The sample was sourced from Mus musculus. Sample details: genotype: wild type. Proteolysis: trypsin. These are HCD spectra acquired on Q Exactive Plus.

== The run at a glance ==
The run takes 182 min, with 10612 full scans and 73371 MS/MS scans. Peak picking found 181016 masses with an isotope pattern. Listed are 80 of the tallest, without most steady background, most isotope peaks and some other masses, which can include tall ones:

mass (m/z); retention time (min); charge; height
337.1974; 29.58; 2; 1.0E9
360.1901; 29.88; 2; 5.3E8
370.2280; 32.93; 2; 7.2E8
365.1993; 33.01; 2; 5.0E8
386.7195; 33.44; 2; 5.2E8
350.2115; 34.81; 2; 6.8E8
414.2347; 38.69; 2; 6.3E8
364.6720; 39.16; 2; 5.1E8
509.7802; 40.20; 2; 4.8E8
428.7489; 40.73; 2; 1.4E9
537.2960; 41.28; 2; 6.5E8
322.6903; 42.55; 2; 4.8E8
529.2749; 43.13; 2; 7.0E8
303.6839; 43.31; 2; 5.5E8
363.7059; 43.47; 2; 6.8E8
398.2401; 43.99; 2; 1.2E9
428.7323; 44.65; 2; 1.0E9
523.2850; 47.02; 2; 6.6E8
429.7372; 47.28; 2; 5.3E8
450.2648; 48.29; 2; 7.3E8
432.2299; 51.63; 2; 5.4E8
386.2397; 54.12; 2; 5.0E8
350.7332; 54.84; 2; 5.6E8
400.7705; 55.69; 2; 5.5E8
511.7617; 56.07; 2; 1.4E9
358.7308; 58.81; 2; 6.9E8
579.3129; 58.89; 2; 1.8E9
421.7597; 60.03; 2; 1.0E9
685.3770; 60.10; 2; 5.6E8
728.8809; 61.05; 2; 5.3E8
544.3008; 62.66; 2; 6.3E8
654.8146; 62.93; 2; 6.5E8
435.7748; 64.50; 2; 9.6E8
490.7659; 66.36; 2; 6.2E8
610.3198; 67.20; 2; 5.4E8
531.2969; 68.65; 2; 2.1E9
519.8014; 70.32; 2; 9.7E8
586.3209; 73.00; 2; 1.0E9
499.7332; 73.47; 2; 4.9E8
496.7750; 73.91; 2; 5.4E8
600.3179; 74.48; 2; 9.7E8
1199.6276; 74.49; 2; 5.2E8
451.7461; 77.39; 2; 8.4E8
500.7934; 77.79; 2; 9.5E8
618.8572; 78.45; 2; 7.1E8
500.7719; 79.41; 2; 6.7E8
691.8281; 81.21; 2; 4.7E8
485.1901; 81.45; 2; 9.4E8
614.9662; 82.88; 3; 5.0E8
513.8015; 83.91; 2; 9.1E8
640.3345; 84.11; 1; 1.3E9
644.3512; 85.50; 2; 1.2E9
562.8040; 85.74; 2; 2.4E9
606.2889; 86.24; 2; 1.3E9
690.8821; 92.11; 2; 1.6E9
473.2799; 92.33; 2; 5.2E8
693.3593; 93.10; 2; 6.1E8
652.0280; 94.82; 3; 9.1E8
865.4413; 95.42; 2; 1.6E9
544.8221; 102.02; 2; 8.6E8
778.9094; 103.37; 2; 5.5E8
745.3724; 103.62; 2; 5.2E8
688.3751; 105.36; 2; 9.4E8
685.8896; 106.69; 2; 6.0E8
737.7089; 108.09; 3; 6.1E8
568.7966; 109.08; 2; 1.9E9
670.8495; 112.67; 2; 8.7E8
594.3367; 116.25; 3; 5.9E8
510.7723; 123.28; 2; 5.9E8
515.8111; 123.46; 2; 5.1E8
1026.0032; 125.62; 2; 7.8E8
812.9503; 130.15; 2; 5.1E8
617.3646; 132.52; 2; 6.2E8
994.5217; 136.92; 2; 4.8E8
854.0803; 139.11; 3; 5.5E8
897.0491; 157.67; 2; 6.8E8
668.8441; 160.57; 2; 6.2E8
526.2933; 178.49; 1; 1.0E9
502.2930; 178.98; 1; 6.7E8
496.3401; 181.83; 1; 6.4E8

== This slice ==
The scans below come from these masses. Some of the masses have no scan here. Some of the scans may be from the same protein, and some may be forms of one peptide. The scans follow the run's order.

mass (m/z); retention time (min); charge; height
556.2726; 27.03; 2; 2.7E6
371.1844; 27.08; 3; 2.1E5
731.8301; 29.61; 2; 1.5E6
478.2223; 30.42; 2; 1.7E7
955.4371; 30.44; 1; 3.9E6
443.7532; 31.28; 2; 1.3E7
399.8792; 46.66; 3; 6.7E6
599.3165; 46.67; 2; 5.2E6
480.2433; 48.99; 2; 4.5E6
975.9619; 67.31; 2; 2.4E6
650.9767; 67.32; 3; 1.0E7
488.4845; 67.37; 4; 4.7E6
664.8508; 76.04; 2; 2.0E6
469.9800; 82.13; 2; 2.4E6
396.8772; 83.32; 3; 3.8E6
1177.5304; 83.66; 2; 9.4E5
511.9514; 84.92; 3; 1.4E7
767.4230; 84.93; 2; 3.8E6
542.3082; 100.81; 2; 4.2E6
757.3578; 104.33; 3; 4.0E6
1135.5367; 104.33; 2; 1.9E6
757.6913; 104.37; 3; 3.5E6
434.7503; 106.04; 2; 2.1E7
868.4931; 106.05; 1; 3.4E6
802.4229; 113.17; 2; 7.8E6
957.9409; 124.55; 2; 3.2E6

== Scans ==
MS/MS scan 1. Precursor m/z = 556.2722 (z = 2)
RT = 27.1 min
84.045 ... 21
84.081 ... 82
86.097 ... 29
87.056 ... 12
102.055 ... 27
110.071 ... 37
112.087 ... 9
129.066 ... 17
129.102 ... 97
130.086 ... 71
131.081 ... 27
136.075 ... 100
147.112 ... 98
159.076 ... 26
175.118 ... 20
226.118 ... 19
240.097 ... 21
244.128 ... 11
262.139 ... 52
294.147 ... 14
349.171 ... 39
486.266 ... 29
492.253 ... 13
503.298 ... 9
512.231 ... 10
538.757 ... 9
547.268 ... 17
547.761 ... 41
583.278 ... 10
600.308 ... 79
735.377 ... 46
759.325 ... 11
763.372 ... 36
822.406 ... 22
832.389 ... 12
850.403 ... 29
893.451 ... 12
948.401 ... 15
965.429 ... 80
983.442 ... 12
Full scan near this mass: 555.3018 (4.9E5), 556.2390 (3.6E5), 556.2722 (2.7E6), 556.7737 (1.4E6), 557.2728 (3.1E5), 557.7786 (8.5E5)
Top hit: RISENYSDK (0.99)
Source protein: Electrogenic sodium bicarbonate cotransporter 1 (Slc4a4, O88343)
Annotated peaks: y1 +K (147.112) | y2 +D (262.139) | y3 +S (349.171) | y4 +Y (512.231) | b4 (486.266) | b5 +N (600.308) | b6 +Y (763.372) | b7 +S (850.403) | b8 +D (965.429) | y1-H2O (129.102) | y1-NH3 (130.086) | y2-H2O (244.128) | b5-NH3 (583.278) | b7-H2O (832.389) | b8-NH3 (948.401) | a6 (735.377) | a7 (822.406) | prec-H2O(2+) (547.268) | prec-NH3(2+) (547.761) | imm. E-H2O (84.045) | imm. K-NH3 (84.081) | imm. L/I (86.097) | imm. N (87.056) | imm. E (102.055) | imm. R-NH3 (112.087) | imm. Y (136.075)

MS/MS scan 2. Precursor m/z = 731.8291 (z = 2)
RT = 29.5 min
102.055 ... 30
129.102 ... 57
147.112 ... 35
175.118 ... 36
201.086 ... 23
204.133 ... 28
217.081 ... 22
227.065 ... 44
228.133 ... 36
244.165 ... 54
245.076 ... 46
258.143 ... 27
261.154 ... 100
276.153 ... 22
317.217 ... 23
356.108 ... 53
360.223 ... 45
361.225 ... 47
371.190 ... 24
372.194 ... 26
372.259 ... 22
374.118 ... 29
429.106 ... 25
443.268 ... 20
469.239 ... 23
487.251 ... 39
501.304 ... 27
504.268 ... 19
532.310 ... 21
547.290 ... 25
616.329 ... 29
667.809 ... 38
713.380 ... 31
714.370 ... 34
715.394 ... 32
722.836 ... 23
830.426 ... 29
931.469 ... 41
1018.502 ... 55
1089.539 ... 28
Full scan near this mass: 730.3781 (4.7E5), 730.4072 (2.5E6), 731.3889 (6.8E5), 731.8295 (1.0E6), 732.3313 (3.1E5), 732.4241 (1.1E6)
Top hit: EDEASTDVDEKPK (0.99)
Source protein: Monocarboxylate transporter 1 (Slc16a1, P53986)
Annotated peaks: y1 +K (147.112) | y2 +P (244.165) | y3 +K (372.259) | y4 +E (501.304) | y5 +D (616.329) | y6 +V (715.394) | y7 +D (830.426) | y8 +T (931.469) | y9 +S (1018.502) | y10 +A (1089.539) | b2 +ED (245.076) | b3 +E (374.118) | y1-H2O (129.102) | b2-H2O (227.065) | b3-H2O (356.108) | a1 (102.055) | a2 (217.081) | internal-EA (201.086) | internal-EK (258.143)

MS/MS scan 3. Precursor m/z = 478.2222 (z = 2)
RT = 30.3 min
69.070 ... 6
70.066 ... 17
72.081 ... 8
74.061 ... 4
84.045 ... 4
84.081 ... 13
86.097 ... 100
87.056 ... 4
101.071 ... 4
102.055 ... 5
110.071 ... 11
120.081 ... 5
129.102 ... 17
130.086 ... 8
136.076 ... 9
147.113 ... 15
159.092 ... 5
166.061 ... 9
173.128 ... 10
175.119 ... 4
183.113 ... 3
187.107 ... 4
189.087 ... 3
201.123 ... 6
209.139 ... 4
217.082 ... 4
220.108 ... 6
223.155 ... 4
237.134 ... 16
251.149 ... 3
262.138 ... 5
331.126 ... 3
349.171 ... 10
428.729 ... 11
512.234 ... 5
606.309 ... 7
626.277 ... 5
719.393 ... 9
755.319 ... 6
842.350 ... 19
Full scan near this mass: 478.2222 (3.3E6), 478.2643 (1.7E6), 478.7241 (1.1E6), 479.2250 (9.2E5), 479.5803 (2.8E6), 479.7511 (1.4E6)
Compared with scan 1, this peptide measures about 156.10 Da lighter. Recurring here: that scan's y1, y2, y3 and y4.
Top hit: ISENYSDK (0.99)
Source protein: Electrogenic sodium bicarbonate cotransporter 1 (Slc4a4, O88343)
Annotated peaks: y1 +K (147.113) | y2 +D (262.138) | y3 +S (349.171) | y4 +Y (512.234) | y5 +N (626.277) | y6 +E (755.319) | y7 +S (842.350) | b2 +IS (201.123) | y1-H2O (129.102) | y1-NH3 (130.086) | b2-H2O (183.113) | a2 (173.128) | internal-SE-CO (189.087) | internal-SE (217.082) | internal-SEN (331.126) | imm. E-H2O (84.045) | imm. K-NH3 (84.081) | imm. L/I (86.097) | imm. N (87.056) | imm. E (102.055) | imm. Y (136.076)

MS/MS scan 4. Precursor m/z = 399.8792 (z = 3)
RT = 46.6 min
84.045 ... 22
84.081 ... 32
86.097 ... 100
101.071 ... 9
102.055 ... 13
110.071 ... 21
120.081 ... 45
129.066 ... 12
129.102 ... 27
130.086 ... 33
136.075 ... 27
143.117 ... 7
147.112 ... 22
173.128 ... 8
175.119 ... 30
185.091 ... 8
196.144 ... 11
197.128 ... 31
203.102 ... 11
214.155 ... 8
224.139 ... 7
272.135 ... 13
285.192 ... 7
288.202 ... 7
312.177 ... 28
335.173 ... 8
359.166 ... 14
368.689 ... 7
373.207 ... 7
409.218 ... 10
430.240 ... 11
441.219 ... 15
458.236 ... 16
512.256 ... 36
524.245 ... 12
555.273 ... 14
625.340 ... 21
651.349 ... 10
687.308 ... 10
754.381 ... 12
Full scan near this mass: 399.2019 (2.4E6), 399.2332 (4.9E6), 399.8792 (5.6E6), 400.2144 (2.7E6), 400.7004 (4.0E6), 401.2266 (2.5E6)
Top hit: QITTELAEHR (0.99)
Source protein: PH and SEC7 domain-containing protein 3 (Psd3, Q2PFD7)
Annotated peaks: y1 +R (175.119) | y2 +H (312.177) | y3 +E (441.219) | y4 +A (512.256) | y5 +L (625.340) | y6 +E (754.381) | y6-H2O(2+) (368.689) | b2-H2O (224.139) | b5-H2O (555.273) | a1 (101.071) | a2 (214.155) | internal-TT-H2O (185.091) | internal-TT (203.102) | imm. E-H2O (84.045) | imm. L/I (86.097) | imm. E (102.055) | imm. H (110.071)

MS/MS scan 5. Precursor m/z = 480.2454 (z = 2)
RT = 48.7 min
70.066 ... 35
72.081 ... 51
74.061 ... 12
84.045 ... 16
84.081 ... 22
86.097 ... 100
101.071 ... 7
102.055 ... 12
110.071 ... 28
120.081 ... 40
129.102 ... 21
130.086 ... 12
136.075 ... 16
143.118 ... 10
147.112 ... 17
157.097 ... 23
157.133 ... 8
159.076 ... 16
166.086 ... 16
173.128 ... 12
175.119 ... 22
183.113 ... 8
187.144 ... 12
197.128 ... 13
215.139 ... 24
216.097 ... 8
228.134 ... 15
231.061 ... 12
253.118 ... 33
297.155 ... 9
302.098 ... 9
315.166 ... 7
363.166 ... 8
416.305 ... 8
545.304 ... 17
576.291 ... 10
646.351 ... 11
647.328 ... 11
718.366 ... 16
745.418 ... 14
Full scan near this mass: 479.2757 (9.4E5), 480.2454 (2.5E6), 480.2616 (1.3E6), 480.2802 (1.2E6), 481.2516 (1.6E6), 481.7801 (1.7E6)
Top hit: DDALIQER (0.98)
Source protein: XK-related protein 4 (Xkr4, Q5GH67)
Annotated peaks: y1 +R (175.119) | y4 +IQE (545.304) | b2 +DD (231.061) | b3 +A (302.098) | imm. E-H2O (84.045) | imm. L/I (86.097) | imm. Q (101.071) | imm. E (102.055)

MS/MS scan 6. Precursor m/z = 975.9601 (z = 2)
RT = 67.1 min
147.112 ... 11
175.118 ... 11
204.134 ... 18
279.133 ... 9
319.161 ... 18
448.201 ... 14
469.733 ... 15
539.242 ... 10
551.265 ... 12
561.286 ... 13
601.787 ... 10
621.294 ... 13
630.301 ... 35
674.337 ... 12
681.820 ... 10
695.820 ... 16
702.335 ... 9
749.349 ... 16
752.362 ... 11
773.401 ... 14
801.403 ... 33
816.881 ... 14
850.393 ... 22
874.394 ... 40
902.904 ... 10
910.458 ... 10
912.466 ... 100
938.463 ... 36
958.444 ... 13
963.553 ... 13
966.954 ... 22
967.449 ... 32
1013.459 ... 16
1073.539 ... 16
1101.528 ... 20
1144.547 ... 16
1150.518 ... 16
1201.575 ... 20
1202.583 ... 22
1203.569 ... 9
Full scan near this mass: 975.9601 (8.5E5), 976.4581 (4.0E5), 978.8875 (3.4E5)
Top hit: RGQTC(+57.02)VVHYTGMLEDGK (0.99)
Source protein: Peptidyl-prolyl cis-trans isomerase FKBP1A (Fkbp1a, P26883)
Annotated peaks: y1 +K (147.112) | y2 +G (204.134) | y3 +D (319.161) | y4 +E (448.201) | y5 +L (561.286) | y7 +GM (749.349) | y8 +T (850.393) | y9 +Y (1013.459) | y10 +H (1150.518) | b6 (702.335) | b7 +V (801.403) | b8 +H (938.463) | b8(2+) (469.733) | b9 +Y (1101.528) | b9(2+) (551.265) | b10 +T (1202.583) | b10(2+) (601.787) | b11(2+) +G (630.301) | b12(2+) +M (695.820) | b13(2+) +L (752.362) | b14(2+) +E (816.881) | b15(2+) +D (874.394) | b16(2+) +G (902.904) | b11-H2O(2+) (621.294) | a6 (674.337) | prec-H2O(2+) (966.954) | prec-NH3(2+) (967.449)

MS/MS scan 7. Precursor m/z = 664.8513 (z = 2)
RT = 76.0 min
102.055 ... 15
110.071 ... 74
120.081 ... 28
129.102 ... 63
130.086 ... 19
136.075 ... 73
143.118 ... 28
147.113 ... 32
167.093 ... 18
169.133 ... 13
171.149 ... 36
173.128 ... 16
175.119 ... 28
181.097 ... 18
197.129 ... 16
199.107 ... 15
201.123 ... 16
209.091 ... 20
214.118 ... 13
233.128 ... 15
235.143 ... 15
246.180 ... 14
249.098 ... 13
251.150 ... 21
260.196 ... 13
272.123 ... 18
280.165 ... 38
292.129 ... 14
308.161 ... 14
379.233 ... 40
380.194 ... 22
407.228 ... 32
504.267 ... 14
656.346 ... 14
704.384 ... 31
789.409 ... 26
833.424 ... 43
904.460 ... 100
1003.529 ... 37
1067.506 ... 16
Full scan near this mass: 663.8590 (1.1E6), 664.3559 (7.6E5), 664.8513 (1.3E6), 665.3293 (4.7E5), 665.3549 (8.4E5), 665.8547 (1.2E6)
Top hit: EPVVAETVEEVK (0.99)
Source protein: Large ribosomal subunit protein mL50 (Mrpl50, Q8VDT9)
Annotated peaks: y1 +K (147.113) | y2 +V (246.180) | y4 +EE (504.267) | y6 +TV (704.384) | y7 +E (833.424) | y8 +A (904.460) | y9 +V (1003.529) | y1-H2O (129.102) | y1-NH3 (130.086) | b2-H2O (209.091) | b3-H2O (308.161) | b4-H2O (407.228) | a1 (102.055) | a2 (199.107)

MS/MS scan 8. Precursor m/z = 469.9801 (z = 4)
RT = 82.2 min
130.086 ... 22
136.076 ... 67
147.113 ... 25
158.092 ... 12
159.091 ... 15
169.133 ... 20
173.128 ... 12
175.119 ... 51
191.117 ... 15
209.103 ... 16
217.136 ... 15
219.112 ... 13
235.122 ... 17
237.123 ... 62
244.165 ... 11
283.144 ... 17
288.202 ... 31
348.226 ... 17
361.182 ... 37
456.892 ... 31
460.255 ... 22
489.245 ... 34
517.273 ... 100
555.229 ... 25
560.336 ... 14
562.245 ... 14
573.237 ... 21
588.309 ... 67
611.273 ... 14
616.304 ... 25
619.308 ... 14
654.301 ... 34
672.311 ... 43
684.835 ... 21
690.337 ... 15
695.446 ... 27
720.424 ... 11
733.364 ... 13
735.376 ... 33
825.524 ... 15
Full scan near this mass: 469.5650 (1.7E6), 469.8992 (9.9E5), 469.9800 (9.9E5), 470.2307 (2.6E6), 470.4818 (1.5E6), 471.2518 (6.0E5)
Top hit: no confident match

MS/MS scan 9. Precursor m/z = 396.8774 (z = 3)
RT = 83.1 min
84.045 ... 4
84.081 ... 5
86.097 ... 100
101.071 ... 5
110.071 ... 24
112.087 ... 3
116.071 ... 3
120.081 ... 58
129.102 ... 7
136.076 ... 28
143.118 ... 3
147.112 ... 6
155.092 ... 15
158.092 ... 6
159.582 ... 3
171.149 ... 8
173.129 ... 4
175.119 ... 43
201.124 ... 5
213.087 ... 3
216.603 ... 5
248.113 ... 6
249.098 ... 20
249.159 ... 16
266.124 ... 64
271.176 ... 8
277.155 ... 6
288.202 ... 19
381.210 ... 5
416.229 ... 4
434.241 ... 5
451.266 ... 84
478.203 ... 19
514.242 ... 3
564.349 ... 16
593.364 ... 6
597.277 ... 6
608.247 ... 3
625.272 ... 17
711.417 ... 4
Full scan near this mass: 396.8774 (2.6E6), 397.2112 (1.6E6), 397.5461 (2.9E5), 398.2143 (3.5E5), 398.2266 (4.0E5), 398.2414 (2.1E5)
Top hit: HQPDFIYLR (0.99)
Source protein: Electrogenic sodium bicarbonate cotransporter 1 (Slc4a4, O88343) (or a close relative)
Annotated peaks: y1 +R (175.119) | y2 +L (288.202) | y3 +Y (451.266) | y4 +I (564.349) | y5 +F (711.417) | b2 +HQ (266.124) | b4 +PD (478.203) | b5 +F (625.272) | y1-NH3 (158.092) | y2-NH3 (271.176) | y3-NH3 (434.241) | b2-H2O (248.113) | b2-NH3 (249.098) | b5-NH3 (608.247) | a5 (597.277) | internal-PD (213.087) | internal-IY-CO (249.159) | internal-IY (277.155) | imm. Q-NH3 (84.045) | imm. L/I (86.097) | imm. Q (101.071) | imm. H (110.071) | imm. R-NH3 (112.087) | imm. F (120.081) | imm. Y (136.076)

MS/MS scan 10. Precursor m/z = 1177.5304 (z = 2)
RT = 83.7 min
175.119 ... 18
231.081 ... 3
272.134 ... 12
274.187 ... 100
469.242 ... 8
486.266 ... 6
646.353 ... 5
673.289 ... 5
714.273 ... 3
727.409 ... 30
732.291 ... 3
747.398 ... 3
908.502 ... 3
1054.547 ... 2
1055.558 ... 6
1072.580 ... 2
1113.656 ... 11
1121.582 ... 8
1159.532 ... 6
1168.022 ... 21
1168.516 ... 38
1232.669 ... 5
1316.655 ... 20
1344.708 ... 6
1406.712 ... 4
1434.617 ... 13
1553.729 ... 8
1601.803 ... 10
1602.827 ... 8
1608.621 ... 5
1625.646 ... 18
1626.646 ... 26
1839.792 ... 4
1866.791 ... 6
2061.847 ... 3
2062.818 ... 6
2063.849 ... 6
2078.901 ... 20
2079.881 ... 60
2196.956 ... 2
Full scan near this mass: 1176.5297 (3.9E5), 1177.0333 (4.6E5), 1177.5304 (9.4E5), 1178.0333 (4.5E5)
Top hit: RDQSGEYEC(+57.02)SALNDVAAPDVR picked at isotope +2 (0.90)
Source protein: Opioid binding protein/cell adhesion molecule-like (Opcml, G5E8G3)
Annotated peaks: y1 +R (175.119) | y2 +V (274.187) | y4 +PD (486.266) | y7 +VAA (727.409) | b2 +RD (272.134) | b6 (673.289) | b14 (1625.646) | b17 +VAA (1866.791) | y4-NH3 (469.242) | b14-NH3 (1608.621) | b19-NH3 (2061.847) | prec-NH3(2+) (1168.022) | prec-NH3(2+) iso1 (1168.516) | b14 iso1 (1626.646)

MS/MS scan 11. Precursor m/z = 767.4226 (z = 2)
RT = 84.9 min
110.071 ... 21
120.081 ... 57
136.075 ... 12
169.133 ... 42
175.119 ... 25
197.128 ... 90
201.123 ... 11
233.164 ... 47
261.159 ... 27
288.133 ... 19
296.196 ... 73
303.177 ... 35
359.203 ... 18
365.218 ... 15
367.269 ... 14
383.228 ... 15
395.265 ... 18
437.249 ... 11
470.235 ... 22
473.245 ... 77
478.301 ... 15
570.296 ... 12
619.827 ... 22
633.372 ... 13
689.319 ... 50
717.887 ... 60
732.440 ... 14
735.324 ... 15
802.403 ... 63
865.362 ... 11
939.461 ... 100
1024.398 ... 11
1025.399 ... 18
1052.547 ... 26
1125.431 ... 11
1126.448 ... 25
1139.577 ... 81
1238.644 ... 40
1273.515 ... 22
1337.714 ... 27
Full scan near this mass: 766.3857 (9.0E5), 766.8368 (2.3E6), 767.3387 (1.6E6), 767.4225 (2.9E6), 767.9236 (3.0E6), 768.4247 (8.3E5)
Top hit: VPVVSLHITDNPSR (0.99)
Source protein: Inactive dipeptidyl peptidase 10 (Dpp10, Q6NXK7)
Annotated peaks: y1 +R (175.119) | y3 +PS (359.203) | y4 +N (473.245) | y6 +TD (689.319) | y7 +I (802.403) | y8 +H (939.461) | y8(2+) (470.235) | y9 +L (1052.547) | y10 +S (1139.577) | y10(2+) (570.296) | y11 +V (1238.644) | y11(2+) (619.827) | y12 +V (1337.714) | y13(2+) +P (717.887) | b2 +VP (197.128) | b3 +V (296.196) | b4 +V (395.265) | b7 +SLH (732.440) | a2 (169.133) | a4 (367.269) | internal-SL (201.123) | internal-PVVS (383.228) | internal-VSLH (437.249) | internal-PVVSLH (633.372) | imm. H (110.071)

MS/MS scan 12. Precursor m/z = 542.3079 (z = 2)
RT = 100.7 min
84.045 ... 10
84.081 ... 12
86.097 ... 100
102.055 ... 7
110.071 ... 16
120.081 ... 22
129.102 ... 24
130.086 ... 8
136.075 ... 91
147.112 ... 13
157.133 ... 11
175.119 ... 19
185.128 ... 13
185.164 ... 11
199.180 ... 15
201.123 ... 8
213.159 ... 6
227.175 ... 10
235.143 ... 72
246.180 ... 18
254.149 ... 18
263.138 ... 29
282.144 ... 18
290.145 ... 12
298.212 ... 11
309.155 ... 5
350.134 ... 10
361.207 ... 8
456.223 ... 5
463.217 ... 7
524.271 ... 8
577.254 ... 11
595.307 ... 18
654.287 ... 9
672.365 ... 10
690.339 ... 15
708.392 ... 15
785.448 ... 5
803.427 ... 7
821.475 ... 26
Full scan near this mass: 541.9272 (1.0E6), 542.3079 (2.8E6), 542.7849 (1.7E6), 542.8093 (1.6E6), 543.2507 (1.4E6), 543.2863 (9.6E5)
Top hit: YVLLAYDVK (0.99)
Source protein: Inactive dipeptidyl peptidase 10 (Dpp10, Q6NXK7)
Annotated peaks: y1 +K (147.112) | y2 +V (246.180) | y3 +D (361.207) | y4 +Y (524.271) | y5 +A (595.307) | y6 +L (708.392) | y7 +L (821.475) | b2 +YV (263.138) | y1-H2O (129.102) | y1-NH3 (130.086) | a2 (235.143) | internal-LA-CO (157.133) | internal-LA (185.128) | internal-VL-CO (185.164) | internal-LL-CO (199.180) | internal-VL (213.159) | internal-LL (227.175) | internal-LLA (298.212) | internal-AYD (350.134) | internal-LAYD (463.217) | imm. K-NH3 (84.081) | imm. L/I (86.097) | imm. Y (136.075)

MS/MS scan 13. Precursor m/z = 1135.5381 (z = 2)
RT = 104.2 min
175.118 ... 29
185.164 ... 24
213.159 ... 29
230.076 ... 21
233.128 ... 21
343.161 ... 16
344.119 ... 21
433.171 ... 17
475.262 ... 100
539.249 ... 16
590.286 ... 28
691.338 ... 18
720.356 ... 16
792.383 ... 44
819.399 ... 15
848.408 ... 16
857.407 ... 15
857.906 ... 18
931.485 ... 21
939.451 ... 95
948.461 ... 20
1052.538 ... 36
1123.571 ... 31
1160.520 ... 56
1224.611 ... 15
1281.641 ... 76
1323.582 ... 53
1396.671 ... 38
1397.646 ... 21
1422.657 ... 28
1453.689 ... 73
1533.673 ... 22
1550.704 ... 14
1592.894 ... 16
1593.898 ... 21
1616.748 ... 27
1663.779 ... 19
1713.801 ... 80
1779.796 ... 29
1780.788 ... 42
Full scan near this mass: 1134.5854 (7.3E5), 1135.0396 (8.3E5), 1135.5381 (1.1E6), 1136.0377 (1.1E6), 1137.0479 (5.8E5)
Top hit: AGVN(+0.98)YTLQVYPDEGYHISDK (0.85)
Source protein: Inactive dipeptidyl peptidase 10 (Dpp10, Q6NXK7)
Annotated peaks: y7 (819.399) | y10 +PDE (1160.520) | y11 +Y (1323.582) | y12 +V (1422.657) | y13 +Q (1550.704) | y14 +L (1663.779) | b4 (343.161) | b7 +YTL (720.356) | b8 +Q (848.408) | y13-NH3 (1533.673)

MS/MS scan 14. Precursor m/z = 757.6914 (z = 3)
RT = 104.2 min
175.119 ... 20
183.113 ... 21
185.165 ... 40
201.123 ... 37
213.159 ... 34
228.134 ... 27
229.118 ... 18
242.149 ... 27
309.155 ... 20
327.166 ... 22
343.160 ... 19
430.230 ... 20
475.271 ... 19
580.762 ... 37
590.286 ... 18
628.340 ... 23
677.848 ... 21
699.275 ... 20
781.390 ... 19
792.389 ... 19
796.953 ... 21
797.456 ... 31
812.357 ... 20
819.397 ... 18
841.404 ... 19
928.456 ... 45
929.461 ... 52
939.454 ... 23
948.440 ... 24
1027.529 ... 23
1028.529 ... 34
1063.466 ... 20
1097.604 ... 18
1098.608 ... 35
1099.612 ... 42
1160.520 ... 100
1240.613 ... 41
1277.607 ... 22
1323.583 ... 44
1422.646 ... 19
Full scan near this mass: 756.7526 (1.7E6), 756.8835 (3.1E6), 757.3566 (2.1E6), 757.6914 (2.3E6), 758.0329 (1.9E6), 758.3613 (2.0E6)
Top hit: AGVN(+0.98)YTLQVYPDEGYHISDK picked at isotope +1 (0.85)
Source protein: Inactive dipeptidyl peptidase 10 (Dpp10, Q6NXK7)
Annotated peaks: y7 (819.397) | y8 +E (948.440) | y9 +D (1063.466) | y10 +P (1160.520) | y10(2+) (580.762) | y11 +Y (1323.583) | y12 +V (1422.646) | b3 +AGV (228.134) | b4 +N(+0.98) (343.160) | internal-PDEGYH (699.275)

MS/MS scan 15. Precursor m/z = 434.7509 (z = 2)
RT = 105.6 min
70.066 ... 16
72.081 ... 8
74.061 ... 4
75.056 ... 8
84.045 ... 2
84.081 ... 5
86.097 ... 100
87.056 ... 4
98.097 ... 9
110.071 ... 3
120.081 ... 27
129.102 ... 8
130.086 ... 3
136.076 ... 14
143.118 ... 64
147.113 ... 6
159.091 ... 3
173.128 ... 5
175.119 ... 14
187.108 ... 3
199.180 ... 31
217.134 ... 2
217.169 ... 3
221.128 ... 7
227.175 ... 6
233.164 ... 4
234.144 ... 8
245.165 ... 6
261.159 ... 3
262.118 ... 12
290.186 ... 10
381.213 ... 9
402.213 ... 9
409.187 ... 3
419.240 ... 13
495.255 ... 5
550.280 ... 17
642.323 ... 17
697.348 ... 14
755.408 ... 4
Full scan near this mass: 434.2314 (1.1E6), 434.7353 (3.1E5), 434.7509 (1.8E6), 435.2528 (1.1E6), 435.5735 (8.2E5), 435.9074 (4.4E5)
Top hit: LLFNFSK (0.99)
Source protein: Electrogenic sodium bicarbonate cotransporter 1 (Slc4a4, O88343)
Annotated peaks: y1 +K (147.113) | y2 +S (234.144) | y3 +F (381.213) | y4 +N (495.255) | y5 +F (642.323) | y6 +L (755.408) | b2 +LL (227.175) | y1-H2O (129.102) | y1-NH3 (130.086) | a2 (199.180) | internal-LF-CO (233.164) | internal-LF (261.159) | internal-FN (262.118) | internal-FNF (409.187) | imm. K-NH3 (84.081) | imm. L/I (86.097) | imm. N (87.056) | imm. F (120.081)

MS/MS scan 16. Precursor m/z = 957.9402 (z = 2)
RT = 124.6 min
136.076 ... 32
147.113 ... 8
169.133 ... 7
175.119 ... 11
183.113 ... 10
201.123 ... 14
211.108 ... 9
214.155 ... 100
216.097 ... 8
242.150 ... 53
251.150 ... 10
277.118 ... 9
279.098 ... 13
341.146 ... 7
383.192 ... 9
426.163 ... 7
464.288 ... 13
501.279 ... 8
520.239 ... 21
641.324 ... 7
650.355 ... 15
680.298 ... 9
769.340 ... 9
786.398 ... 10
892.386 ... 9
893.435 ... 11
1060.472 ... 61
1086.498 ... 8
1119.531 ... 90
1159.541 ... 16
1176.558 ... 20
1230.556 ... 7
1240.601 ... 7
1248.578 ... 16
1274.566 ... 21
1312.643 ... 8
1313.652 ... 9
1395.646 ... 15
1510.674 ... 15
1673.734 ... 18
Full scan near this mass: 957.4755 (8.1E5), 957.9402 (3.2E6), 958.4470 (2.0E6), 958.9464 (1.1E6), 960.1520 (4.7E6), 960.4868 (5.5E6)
Top hit: (+57.02)-ALYDFEPENEGELGFK (0.65)
Source protein: Endophilin-A1 (Sh3gl2, Q62420), if the peptide is right
Annotated peaks: y1 +K (147.113) | y4 +LGF (464.288) | y6 +GE (650.355) | y8 +NE (893.435) | y10 +PE (1119.531) | y11 +E (1248.578) | y12 +F (1395.646) | y13 +D (1510.674) | y14 +Y (1673.734) | b2 +(+57.02)-AL (242.150) | b4 +YD (520.239) | y11-H2O (1230.556) | a2 (214.155) | internal-FE (277.118) | internal-YD (279.098) | internal-PEN (341.146) | internal-YDF (426.163) | imm. Y (136.076)

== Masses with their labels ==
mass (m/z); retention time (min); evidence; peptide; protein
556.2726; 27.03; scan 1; RISENYSDK; Slc4a4
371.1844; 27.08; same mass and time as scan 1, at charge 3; RISENYSDK; Slc4a4
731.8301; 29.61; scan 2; EDEASTDVDEKPK; Slc16a1
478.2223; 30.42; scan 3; ISENYSDK; Slc4a4
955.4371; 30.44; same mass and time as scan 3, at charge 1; ISENYSDK; Slc4a4
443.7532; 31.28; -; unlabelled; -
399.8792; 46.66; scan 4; QITTELAEHR; Psd3
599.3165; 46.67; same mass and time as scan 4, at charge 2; QITTELAEHR; Psd3
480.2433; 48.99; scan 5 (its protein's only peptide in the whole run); DDALIQER; Xkr4 (rests on one peptide)
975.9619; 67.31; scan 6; RGQTC(+57.02)VVHYTGMLEDGK; Fkbp1a
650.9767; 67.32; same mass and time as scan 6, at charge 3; RGQTC(+57.02)VVHYTGMLEDGK; Fkbp1a
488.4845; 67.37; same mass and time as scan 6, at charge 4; RGQTC(+57.02)VVHYTGMLEDGK; Fkbp1a
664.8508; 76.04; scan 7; EPVVAETVEEVK; Mrpl50
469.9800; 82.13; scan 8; unlabelled; -
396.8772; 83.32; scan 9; HQPDFIYLR; Slc4a4 (or a close relative)
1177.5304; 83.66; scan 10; RDQSGEYEC(+57.02)SALNDVAAPDVR picked at isotope +2; Opcml
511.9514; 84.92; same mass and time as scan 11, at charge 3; VPVVSLHITDNPSR; Dpp10
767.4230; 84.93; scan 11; VPVVSLHITDNPSR; Dpp10
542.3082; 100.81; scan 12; YVLLAYDVK; Dpp10
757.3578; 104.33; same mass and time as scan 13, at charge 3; AGVN(+0.98)YTLQVYPDEGYHISDK; Dpp10
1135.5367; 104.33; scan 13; AGVN(+0.98)YTLQVYPDEGYHISDK; Dpp10
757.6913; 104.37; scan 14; AGVN(+0.98)YTLQVYPDEGYHISDK picked at isotope +1; Dpp10
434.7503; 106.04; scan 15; LLFNFSK; Slc4a4
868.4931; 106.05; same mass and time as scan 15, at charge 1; LLFNFSK; Slc4a4
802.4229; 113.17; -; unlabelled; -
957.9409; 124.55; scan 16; (+57.02)-ALYDFEPENEGELGFK (uncertain); Sh3gl2, if the peptide is right

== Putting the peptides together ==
- Scans 1, 3, 9 and 15: 4 peptides of Electrogenic sodium bicarbonate cotransporter 1 (Slc4a4, O88343). These scans cover residues 59-67, 538-544 and 935-943 of its 1079 residues. 1 of the peptides could also come from a close relative.
- Scans 11, 12, 13 and 14: 3 peptides of Inactive dipeptidyl peptidase 10 (Dpp10, Q6NXK7). These scans cover residues 139-147, 499-512 and 746-765 of its 797 residues.